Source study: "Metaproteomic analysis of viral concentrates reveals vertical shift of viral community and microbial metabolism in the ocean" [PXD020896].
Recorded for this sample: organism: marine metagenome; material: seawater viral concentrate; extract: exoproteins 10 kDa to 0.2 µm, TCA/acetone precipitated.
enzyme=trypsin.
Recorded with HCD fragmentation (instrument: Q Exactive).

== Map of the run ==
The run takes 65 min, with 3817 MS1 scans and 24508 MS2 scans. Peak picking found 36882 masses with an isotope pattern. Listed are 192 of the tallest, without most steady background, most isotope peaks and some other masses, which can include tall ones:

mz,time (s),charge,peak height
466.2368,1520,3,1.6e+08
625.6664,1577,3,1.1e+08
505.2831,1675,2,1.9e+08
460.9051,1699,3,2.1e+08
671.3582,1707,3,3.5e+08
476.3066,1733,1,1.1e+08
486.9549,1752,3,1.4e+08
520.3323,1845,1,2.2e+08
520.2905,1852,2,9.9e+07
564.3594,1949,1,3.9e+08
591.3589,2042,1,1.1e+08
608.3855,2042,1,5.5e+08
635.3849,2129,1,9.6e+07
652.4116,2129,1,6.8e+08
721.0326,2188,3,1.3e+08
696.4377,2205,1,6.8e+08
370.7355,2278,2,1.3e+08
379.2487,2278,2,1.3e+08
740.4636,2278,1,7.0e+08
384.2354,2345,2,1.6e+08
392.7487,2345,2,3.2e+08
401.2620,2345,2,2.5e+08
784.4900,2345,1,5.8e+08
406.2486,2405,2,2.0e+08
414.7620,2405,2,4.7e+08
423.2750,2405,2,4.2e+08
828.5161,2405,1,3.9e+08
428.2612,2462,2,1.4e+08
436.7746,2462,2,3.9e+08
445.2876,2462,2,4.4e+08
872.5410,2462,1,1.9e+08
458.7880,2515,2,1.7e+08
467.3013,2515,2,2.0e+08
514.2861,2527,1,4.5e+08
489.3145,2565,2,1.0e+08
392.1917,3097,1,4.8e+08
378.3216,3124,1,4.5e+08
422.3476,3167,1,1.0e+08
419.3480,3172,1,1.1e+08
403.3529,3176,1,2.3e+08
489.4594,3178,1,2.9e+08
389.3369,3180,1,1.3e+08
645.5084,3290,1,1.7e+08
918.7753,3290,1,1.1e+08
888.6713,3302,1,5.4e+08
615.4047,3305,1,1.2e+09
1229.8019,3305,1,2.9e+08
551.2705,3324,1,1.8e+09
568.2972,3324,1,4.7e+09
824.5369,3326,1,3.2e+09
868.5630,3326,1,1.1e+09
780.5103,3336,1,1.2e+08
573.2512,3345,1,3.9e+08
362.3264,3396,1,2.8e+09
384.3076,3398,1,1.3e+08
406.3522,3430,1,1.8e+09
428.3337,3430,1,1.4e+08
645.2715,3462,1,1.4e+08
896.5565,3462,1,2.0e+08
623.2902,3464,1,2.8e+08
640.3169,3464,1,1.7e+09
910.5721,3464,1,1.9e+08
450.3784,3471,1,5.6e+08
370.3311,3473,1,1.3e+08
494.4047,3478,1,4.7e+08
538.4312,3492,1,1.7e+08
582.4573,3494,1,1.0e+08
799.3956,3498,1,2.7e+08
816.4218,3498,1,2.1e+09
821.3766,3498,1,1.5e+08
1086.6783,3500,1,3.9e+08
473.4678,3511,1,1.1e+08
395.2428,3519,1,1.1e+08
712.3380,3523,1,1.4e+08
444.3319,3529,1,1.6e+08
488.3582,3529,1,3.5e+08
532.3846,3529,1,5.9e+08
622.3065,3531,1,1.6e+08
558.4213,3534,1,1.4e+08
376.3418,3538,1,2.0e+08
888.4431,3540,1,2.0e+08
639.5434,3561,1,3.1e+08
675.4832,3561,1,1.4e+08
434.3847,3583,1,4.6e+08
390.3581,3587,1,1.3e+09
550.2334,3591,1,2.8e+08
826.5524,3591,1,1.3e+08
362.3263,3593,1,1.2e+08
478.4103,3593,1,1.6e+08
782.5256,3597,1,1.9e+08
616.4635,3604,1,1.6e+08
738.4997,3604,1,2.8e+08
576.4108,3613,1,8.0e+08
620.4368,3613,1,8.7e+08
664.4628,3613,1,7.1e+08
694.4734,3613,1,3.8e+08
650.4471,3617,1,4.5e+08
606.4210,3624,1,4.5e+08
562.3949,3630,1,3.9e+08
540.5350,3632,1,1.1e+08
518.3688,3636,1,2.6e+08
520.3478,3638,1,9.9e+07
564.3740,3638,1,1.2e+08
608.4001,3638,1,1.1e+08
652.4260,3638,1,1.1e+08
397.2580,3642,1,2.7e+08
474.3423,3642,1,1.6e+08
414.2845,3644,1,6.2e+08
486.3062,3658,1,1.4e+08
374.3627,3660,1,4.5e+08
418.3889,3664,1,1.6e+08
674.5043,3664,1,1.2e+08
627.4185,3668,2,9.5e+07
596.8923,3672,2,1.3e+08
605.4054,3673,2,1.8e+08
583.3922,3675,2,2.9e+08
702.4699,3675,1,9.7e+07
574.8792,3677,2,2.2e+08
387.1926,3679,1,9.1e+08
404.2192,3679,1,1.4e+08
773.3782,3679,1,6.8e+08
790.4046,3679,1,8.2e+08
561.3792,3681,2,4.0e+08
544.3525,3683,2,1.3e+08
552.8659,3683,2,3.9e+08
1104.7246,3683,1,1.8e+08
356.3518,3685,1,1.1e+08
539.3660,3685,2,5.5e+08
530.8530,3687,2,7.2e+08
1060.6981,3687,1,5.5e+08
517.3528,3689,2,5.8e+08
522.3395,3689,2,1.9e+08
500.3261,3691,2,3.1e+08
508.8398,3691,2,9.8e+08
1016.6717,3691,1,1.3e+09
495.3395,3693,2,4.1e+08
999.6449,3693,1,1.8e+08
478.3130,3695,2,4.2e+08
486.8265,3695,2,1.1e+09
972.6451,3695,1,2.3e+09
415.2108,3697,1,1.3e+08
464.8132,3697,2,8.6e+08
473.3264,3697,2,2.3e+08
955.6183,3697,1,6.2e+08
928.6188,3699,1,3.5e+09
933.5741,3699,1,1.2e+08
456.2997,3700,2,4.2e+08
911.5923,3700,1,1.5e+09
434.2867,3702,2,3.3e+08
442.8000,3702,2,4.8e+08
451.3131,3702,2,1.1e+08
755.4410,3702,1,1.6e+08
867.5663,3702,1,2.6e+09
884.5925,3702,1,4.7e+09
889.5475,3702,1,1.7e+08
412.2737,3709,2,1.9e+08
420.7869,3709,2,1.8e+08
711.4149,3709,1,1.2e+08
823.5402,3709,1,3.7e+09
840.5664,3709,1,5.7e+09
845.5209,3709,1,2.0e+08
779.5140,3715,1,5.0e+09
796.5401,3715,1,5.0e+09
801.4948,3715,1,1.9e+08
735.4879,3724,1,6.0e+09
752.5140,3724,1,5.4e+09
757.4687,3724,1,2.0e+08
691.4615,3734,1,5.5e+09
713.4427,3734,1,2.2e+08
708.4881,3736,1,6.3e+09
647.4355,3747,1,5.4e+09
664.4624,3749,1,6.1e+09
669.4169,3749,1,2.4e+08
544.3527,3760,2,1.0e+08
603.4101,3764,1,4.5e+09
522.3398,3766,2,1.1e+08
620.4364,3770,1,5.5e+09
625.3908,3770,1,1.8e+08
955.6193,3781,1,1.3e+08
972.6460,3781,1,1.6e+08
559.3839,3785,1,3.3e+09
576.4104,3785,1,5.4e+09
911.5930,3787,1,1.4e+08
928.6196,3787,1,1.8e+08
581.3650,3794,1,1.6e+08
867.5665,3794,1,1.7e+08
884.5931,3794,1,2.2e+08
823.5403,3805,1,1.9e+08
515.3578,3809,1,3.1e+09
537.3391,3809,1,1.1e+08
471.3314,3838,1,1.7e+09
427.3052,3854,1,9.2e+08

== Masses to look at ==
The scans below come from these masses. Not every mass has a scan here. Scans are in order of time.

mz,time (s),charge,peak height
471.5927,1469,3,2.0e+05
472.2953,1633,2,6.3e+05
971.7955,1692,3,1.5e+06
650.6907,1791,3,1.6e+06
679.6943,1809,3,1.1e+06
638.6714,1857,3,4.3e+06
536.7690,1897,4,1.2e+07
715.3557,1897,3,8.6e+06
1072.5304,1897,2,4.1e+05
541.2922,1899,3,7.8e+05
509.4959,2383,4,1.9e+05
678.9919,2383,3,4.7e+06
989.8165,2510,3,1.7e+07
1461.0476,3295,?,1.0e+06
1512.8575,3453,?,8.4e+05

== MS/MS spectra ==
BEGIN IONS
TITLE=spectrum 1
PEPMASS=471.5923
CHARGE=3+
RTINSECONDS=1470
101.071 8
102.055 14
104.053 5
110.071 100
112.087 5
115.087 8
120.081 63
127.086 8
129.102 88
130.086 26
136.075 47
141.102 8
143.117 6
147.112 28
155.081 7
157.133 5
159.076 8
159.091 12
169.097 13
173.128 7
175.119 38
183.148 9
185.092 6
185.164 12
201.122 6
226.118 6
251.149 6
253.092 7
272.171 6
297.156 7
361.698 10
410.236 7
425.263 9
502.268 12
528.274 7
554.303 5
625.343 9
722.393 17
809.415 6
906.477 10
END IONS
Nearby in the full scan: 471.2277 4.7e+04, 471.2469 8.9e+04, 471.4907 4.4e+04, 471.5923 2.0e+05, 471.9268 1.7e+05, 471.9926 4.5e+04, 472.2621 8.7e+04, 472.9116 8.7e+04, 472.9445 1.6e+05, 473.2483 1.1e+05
ID: LPAAGPPSPAEHLR
ID confidence: secure
Peaks accounted for:
  175.119 y1
  425.263 y3
  554.303 y4
  625.343 y5
  722.393 y6
  361.698 y6++
  809.415 y7
  906.477 y8
  502.268 y9++
  410.236 b5
  183.148 a2
  226.118 AGP internal
  297.156 PAAG internal
  102.055 imm E
  110.071 imm H
  112.087 imm R-NH3

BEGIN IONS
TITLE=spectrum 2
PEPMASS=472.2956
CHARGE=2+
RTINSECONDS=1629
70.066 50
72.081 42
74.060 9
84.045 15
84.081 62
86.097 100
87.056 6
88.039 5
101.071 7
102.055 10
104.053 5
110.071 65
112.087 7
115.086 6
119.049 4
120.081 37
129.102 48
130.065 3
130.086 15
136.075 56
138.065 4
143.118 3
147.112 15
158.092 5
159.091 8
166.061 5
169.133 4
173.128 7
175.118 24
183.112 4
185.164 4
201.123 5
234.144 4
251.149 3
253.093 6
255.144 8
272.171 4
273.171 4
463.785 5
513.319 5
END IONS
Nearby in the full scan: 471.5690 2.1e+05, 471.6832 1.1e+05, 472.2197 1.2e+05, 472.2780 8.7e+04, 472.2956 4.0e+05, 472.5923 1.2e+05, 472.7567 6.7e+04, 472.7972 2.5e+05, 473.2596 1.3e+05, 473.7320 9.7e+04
ID: unidentified

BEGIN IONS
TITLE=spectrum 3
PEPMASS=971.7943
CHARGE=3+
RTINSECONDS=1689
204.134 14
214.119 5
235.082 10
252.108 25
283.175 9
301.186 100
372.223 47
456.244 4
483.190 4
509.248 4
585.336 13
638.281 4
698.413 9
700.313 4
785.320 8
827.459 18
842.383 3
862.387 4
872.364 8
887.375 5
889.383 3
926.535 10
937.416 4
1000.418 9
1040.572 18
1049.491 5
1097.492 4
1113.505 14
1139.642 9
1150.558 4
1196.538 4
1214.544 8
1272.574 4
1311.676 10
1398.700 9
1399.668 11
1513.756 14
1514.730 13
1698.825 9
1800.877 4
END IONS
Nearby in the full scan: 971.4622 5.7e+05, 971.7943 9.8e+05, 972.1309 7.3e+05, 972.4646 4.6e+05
ID: NHKEEM[+15.9949]SQLTGQN[+0.9840]SGDVNVEINVAPGK picked at isotope +1
ID confidence: probable
Peaks accounted for:
  204.134 y2
  301.186 y3
  372.223 y4
  585.336 y6
  698.413 y7
  827.459 y8
  926.535 y9
  1040.572 y10
  1139.642 y11
  1311.676 y13
  1398.700 y14
  1513.756 y15
  1698.825 y17
  1399.668 y26++
  252.108 b2
  509.248 b4
  638.281 b5
  785.320 b6
  872.364 b7
  1000.418 b8
  1113.505 b9
  1214.544 b10
  700.313 b12++
  887.375 b16++
  283.175 y3-H2O
  235.082 b2-NH3
  1196.538 b10-H2O
  214.119 VN internal
  456.244 NVEI internal

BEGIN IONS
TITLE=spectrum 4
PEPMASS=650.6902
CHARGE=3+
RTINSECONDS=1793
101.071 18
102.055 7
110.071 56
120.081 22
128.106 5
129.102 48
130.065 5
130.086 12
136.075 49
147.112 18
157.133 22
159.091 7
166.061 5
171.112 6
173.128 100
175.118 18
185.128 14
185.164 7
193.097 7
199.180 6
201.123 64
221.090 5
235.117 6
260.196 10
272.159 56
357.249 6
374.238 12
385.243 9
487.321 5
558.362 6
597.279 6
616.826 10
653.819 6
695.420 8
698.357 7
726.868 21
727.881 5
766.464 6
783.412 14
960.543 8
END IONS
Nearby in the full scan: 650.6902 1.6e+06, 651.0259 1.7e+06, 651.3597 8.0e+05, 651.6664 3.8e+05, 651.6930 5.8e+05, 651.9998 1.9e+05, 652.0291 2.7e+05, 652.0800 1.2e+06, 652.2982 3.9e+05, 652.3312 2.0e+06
ID: TIAVLGYGSQGHAHALNLK
ID confidence: secure
Peaks accounted for:
  147.112 y1
  260.196 y2
  374.238 y3
  487.321 y4
  558.362 y5
  695.420 y6
  960.543 y9
  616.826 y12++
  698.357 y13++
  726.868 y14++
  783.412 y15++
  385.243 b4
  129.102 y1-H2O
  130.086 y1-NH3
  357.249 a4
  101.071 imm Q
  110.071 imm H
  136.075 imm Y

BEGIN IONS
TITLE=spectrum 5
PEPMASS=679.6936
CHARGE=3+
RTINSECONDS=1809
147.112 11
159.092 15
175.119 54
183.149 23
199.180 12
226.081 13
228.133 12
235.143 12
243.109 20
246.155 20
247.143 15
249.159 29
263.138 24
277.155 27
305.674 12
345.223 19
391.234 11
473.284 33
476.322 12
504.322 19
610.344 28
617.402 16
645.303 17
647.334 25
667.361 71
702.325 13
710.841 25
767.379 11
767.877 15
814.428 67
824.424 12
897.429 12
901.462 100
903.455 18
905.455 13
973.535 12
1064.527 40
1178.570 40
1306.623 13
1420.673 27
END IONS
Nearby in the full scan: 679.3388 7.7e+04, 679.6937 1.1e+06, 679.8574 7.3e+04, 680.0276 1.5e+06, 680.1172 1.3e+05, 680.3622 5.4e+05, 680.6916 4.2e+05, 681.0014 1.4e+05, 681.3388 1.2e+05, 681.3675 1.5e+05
ID: KVYLINQNYSFGHQVAR
ID confidence: secure
Peaks accounted for:
  175.119 y1
  246.155 y2
  345.223 y3
  473.284 y4
  610.344 y5
  305.674 y5++
  667.361 y6
  814.428 y7
  901.462 y8
  1064.527 y9
  1178.570 y10
  1306.623 y11
  1420.673 y12
  710.841 y12++
  767.379 y13++
  905.455 y15++
  391.234 b3
  504.322 b4
  617.402 b5
  973.535 b8
  645.303 y11-NH3++
  702.325 y12-NH3++
  476.322 a4
  228.133 IN internal
  235.143 VY-CO internal
  243.109 NQ internal
  249.159 YL-CO internal
  263.138 VY internal
  277.155 YL internal
  767.877 y13++ M+1

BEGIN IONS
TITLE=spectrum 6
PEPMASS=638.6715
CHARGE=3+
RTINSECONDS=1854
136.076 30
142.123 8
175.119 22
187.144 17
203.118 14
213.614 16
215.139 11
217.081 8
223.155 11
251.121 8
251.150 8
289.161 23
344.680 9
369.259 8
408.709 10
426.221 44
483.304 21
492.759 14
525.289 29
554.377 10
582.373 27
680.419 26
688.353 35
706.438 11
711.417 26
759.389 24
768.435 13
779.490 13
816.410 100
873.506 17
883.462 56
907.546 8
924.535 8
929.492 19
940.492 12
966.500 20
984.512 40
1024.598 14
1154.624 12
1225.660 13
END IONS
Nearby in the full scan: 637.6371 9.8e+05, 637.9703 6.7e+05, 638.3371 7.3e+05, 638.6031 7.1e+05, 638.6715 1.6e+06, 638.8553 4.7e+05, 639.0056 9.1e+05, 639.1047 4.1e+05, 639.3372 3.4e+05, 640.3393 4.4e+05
ID: RVINVEGDTLGAYVHGGR picked at isotope +1
ID confidence: secure
Peaks accounted for:
  175.119 y1
  289.161 y3
  426.221 y4
  213.614 y4++
  525.289 y5
  688.353 y6
  344.680 y6++
  759.389 y7
  816.410 y8
  408.709 y8++
  929.492 y9
  369.259 b3
  483.304 b4
  582.373 b5
  711.417 b6
  768.435 b7
  883.462 b8
  984.512 b9
  492.759 b9++
  1154.624 b11
  1225.660 b12
  966.500 b9-H2O
  554.377 a5
  187.144 TL-CO internal
  215.139 TL internal
  217.081 DT internal
  136.076 imm Y

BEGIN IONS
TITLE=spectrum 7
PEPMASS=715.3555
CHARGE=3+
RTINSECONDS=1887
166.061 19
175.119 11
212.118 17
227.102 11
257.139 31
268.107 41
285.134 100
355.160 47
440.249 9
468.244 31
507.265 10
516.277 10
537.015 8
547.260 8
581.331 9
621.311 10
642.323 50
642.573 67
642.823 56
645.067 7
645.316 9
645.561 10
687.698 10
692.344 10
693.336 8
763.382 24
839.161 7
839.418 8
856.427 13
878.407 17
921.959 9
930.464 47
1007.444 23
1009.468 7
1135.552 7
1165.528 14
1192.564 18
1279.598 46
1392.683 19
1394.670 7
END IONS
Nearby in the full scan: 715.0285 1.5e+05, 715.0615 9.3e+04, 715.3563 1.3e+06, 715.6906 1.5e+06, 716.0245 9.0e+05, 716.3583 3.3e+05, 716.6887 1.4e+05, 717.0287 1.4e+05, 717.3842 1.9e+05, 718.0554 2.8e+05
ID: FHPEQIISGKEDAANNFAR
ID confidence: probable
Competing matches: FHPEQLISGKEDAANNFAR, outside chance
The sequence fits with Ile and with Leu.
Peaks accounted for, assuming the first:
  175.119 y1
  507.265 y4
  621.311 y5
  692.344 y6
  763.382 y7
  878.407 y8
  1007.444 y9
  1135.552 y10
  1192.564 y11
  1279.598 y12
  1392.683 y13
  930.464 y17++
  285.134 b2
  257.139 a2
  227.102 PE internal
  355.160 PEQ internal
  468.244 PEQI internal
  581.331 PEQII internal

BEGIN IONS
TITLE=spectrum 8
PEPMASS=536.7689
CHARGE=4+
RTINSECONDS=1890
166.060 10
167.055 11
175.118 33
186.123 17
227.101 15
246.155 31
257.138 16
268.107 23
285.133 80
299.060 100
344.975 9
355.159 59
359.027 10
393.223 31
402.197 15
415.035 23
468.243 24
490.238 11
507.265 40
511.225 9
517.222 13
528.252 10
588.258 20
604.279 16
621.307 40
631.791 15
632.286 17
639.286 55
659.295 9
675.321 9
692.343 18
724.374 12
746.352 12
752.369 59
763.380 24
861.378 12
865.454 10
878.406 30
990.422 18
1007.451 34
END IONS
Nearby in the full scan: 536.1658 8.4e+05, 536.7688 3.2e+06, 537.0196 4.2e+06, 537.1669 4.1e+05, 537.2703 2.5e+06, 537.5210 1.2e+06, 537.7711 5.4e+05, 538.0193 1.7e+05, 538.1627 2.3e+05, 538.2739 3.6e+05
Same neutral mass as scan 7, in a different charge state and at about the same time. Shared peaks include that scan's b2, y1, y4, y5, y6, y7, y8 and y9.
ID: FHPEQIISGKEDAANNFAR
ID confidence: probable
Competing matches: FHPEQLISGKEDAANNFAR, outside chance
The sequence fits with Ile and with Leu.
Peaks accounted for, assuming the first:
  175.118 y1
  246.155 y2
  393.223 y3
  507.265 y4
  621.307 y5
  692.343 y6
  763.380 y7
  878.406 y8
  1007.451 y9
  285.133 b2
  511.225 b4
  639.286 b5
  752.369 b6
  865.454 b7
  490.238 y4-NH3
  604.279 y5-NH3
  675.321 y6-NH3
  746.352 y7-NH3
  861.378 y8-NH3
  990.422 y9-NH3
  631.791 y12-NH3++
  257.138 a2
  724.374 a6
  186.123 GK internal
  227.101 PE internal
  355.159 PEQ internal
  402.197 SGKE internal
  468.243 PEQI internal

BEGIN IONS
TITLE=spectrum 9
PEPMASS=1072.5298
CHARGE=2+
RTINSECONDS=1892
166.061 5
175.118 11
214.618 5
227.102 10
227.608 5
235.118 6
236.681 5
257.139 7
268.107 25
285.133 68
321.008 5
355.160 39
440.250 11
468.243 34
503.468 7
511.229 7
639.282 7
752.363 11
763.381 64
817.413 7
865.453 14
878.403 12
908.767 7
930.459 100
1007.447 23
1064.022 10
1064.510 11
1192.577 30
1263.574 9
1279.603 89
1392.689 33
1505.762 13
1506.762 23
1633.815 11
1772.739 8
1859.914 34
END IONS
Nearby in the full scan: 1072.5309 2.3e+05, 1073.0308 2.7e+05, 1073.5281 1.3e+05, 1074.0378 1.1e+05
Same neutral mass as scan 7, in a different charge state and at about the same time. Shared peaks include that scan's y1, y7, y8, y9, y11, y12, y13 and y17++.
ID: FHPEQIISGKEDAANNFAR
ID confidence: probable
Competing matches: FHPEQLISGKEDAANNFAR, outside chance
The sequence fits with Ile and with Leu.
Peaks accounted for, assuming the first:
  175.118 y1
  763.381 y7
  878.403 y8
  1007.447 y9
  1192.577 y11
  1279.603 y12
  1392.689 y13
  1505.762 y14
  1633.815 y15
  817.413 y15++
  1859.914 y17
  930.459 y17++
  285.133 b2
  511.229 b4
  639.282 b5
  752.363 b6
  865.453 b7
  257.139 a2
  1064.022 prec-NH3++
  227.102 PE internal
  235.118 HP internal
  355.160 PEQ internal
  468.243 PEQI internal
  1506.762 y14 M+1

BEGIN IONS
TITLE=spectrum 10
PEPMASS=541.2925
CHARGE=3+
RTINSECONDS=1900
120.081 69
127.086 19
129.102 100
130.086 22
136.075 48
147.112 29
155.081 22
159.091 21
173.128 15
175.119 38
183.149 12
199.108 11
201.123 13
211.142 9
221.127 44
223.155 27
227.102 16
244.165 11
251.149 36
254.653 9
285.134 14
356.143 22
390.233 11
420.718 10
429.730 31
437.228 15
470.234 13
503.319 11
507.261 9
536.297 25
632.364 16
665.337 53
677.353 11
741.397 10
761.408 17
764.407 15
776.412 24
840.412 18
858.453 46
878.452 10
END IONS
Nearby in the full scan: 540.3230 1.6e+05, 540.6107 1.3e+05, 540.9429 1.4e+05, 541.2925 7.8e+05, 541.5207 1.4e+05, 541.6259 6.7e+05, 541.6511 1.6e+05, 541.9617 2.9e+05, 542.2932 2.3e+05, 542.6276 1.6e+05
ID: GPIANIIHQQM[+15.9949]GGLR picked at isotope +1
ID confidence: outside chance
Competing matches: TTAGNKDTISELKDK picked at isotope +1, outside chance
Another sequence also explains some of the peaks.
Peaks accounted for, assuming the first:
  175.119 y1
  677.353 y6
  155.081 b2
  741.397 y7-CH4SO
  127.086 a2

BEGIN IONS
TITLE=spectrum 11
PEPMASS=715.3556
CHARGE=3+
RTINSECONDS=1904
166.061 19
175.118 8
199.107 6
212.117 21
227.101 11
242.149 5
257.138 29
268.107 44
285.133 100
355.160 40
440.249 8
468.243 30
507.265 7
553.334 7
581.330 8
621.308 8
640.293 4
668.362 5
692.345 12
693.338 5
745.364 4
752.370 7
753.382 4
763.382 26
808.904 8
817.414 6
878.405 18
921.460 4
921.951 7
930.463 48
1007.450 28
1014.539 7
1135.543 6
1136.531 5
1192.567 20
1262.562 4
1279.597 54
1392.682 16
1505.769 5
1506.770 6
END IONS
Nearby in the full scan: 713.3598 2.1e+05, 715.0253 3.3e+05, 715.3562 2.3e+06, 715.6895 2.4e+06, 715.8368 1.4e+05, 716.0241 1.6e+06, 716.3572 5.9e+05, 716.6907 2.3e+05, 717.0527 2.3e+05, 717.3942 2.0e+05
Same neutral mass as scan 9, in a different charge state and at about the same time. Recurring here: that scan's y8, y9, y11, y12, y13, y14, y15++ and y17++.
ID: FHPEQIISGKEDAANNFAR
ID confidence: probable
Competing matches: FHPEQLISGKEDAANNFAR, outside chance
The sequence fits with Ile and with Leu.
Peaks accounted for, assuming the first:
  175.118 y1
  507.265 y4
  621.308 y5
  692.345 y6
  763.382 y7
  878.405 y8
  1007.450 y9
  1135.543 y10
  1192.567 y11
  1279.597 y12
  1392.682 y13
  1505.769 y14
  753.382 y14++
  817.414 y15++
  930.463 y17++
  285.133 b2
  752.370 b6
  1262.562 y12-NH3
  808.904 y15-NH3++
  921.460 y17-H2O++
  921.951 y17-NH3++
  257.138 a2
  199.107 PE-CO internal
  227.101 PE internal
  242.149 QI internal
  355.160 PEQ internal
  468.243 PEQI internal
  581.330 PEQII internal
  668.362 PEQIIS internal
  1506.770 y14 M+1

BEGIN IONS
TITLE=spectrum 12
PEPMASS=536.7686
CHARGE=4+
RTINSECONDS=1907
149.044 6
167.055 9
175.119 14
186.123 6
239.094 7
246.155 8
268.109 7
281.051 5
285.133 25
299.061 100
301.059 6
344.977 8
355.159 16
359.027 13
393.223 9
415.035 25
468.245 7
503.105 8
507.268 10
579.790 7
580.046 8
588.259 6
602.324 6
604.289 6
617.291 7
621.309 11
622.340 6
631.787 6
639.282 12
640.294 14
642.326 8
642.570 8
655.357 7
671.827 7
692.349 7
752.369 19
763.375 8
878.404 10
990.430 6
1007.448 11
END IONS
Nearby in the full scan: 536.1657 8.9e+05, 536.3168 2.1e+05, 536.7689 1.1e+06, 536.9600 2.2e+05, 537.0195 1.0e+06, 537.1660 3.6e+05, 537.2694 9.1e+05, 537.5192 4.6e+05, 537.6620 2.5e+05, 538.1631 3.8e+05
Same neutral mass as scan 9, in a different charge state and at about the same time. Recurring here: scan 9's b2, b5, b6, y1, y7, y8 and y9.
ID: FHPEQIISGKEDAANNFAR
ID confidence: probable
Competing matches: FHPEQLISGKEDAANNFAR, outside chance
The sequence fits with Ile and with Leu.
Peaks accounted for, assuming the first:
  175.119 y1
  246.155 y2
  393.223 y3
  507.268 y4
  621.309 y5
  692.349 y6
  763.375 y7
  878.404 y8
  1007.448 y9
  640.294 y12++
  285.133 b2
  639.282 b5
  752.369 b6
  604.289 y5-NH3
  990.430 y9-NH3
  631.787 y12-NH3++
  355.159 PEQ internal
  468.245 PEQI internal

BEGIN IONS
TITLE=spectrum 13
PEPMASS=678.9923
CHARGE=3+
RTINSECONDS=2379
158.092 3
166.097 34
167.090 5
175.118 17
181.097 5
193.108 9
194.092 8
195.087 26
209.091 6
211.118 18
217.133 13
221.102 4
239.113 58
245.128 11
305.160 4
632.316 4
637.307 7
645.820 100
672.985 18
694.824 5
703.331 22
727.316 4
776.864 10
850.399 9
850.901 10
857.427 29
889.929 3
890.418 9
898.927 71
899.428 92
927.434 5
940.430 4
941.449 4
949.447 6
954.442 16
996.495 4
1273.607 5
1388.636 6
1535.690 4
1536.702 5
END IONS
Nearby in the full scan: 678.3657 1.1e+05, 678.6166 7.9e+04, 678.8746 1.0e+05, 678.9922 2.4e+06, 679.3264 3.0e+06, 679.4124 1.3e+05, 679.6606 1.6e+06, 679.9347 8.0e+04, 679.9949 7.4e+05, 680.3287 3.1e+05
ID: HTPFFDNYRPQFYFR
ID confidence: secure
Peaks accounted for:
  175.118 y1
  632.316 y4
  857.427 y6
  645.820 y9++
  703.331 y10++
  776.864 y11++
  850.399 y12++
  898.927 y13++
  949.447 y14++
  239.113 b2
  158.092 y1-NH3
  305.160 y2-NH3
  996.495 y7-NH3
  1273.607 y9-NH3
  637.307 y9-NH3++
  1388.636 y10-NH3
  694.824 y10-NH3++
  1535.690 y11-NH3
  889.929 y13-H2O++
  890.418 y13-NH3++
  221.102 b2-H2O
  727.316 b6-H2O
  211.118 a2
  672.985 prec-H2O+++
  217.133 PF-CO internal
  245.128 PF internal
  850.901 y12++ M+1
  899.428 y13++ M+1
  1536.702 y11-NH3 M+1

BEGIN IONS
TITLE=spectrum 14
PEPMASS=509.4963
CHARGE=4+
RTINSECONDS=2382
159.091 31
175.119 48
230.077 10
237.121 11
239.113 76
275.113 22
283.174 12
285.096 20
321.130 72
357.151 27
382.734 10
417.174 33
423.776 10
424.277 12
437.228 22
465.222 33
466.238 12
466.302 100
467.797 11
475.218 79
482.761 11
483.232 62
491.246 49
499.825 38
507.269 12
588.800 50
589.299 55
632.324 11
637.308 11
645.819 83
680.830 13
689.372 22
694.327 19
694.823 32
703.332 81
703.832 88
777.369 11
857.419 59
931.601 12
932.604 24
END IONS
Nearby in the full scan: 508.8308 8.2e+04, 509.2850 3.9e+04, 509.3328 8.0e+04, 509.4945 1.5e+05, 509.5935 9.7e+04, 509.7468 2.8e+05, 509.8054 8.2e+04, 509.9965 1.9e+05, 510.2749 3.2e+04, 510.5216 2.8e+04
Same neutral mass as scan 13, at another charge and at about the same time. The peaks in common include scan 13's b2, y1, y4, y6, y9++ and y10++.
ID: HTPFFDNYRPQFYFR
ID confidence: secure
Peaks accounted for:
  175.119 y1
  632.324 y4
  857.419 y6
  507.269 y7++
  588.800 y8++
  645.819 y9++
  703.332 y10++
  239.113 b2
  483.232 b4
  637.308 y9-NH3++
  694.327 y10-H2O++
  694.823 y10-NH3++
  465.222 b4-H2O
  230.077 DN internal
  589.299 y8++ M+1
  703.832 y10++ M+1

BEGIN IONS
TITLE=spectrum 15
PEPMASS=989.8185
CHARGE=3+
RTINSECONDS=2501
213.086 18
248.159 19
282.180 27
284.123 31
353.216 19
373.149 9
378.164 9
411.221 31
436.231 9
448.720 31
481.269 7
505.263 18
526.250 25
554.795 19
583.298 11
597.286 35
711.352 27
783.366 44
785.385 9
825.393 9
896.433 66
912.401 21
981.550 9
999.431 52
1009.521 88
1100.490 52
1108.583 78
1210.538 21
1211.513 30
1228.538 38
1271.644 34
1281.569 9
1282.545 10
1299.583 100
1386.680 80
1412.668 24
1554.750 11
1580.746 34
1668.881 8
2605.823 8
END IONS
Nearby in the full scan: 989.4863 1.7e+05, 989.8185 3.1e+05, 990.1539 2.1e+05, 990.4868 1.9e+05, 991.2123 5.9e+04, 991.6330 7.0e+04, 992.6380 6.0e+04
ID: ALGGHFQGQLVYDPAIAQTSEWADYTK picked at isotope +1
ID confidence: secure
Peaks accounted for:
  248.159 y2
  411.221 y3
  526.250 y4
  597.286 y5
  783.366 y6
  912.401 y7
  999.431 y8
  1100.490 y9
  1228.538 y10
  1299.583 y11
  1412.668 y12
  1580.746 y14
  436.231 b5
  583.298 b6
  711.352 b7
  896.433 b9
  448.720 b9++
  1009.521 b10
  505.263 b10++
  1108.583 b11
  554.795 b11++
  1271.644 b12
  1386.680 b13
  1554.750 b15
  1210.538 y10-H2O
  1211.513 y10-NH3
  1281.569 y11-H2O
  1282.545 y11-NH3
  213.086 DP internal
  282.180 PAI internal
  284.123 DPA internal
  353.216 PAIA internal
  373.149 WAD internal
  378.164 VYD internal

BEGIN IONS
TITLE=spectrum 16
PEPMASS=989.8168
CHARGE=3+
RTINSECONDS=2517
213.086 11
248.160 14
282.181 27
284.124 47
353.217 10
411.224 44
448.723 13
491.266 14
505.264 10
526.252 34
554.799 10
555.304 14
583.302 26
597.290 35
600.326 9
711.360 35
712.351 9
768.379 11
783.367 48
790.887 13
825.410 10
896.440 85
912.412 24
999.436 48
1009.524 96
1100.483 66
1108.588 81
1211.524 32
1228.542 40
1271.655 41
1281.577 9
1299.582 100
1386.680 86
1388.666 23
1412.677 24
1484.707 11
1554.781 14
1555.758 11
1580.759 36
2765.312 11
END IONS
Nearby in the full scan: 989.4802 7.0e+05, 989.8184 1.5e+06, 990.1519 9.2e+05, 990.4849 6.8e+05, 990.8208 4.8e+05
ID: ALGGHFQGQLVYDPAIAQTSEWADYTK picked at isotope +1
ID confidence: secure
Peaks accounted for:
  248.160 y2
  411.224 y3
  526.252 y4
  597.290 y5
  783.367 y6
  912.412 y7
  999.436 y8
  1100.483 y9
  1228.542 y10
  1299.582 y11
  1412.677 y12
  1580.759 y14
  790.887 y14++
  583.302 b6
  711.360 b7
  768.379 b8
  896.440 b9
  448.723 b9++
  1009.524 b10
  505.264 b10++
  1108.588 b11
  554.799 b11++
  1271.655 b12
  1386.680 b13
  1554.781 b15
  1211.524 y10-NH3
  1281.577 y11-H2O
  2765.312 y25-NH3
  555.304 a6
  213.086 DP internal
  282.181 PAI internal
  284.124 DPA internal
  353.217 PAIA internal

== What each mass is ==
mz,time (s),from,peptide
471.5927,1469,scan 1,LPAAGPPSPAEHLR
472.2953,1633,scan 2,unknown
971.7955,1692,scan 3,NHKEEM[+15.9949]SQLTGQN[+0.9840]SGDVNVEINVAPGK picked at isotope +1
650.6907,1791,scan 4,TIAVLGYGSQGHAHALNLK
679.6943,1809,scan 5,KVYLINQNYSFGHQVAR
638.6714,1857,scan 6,RVINVEGDTLGAYVHGGR picked at isotope +1
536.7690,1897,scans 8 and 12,FHPEQIISGKEDAANNFAR
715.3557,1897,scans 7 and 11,FHPEQIISGKEDAANNFAR
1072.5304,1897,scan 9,FHPEQIISGKEDAANNFAR
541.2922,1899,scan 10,GPIANIIHQQM[+15.9949]GGLR picked at isotope +1 (only a guess)
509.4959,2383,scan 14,HTPFFDNYRPQFYFR
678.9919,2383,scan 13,HTPFFDNYRPQFYFR
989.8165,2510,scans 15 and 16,ALGGHFQGQLVYDPAIAQTSEWADYTK picked at isotope +1
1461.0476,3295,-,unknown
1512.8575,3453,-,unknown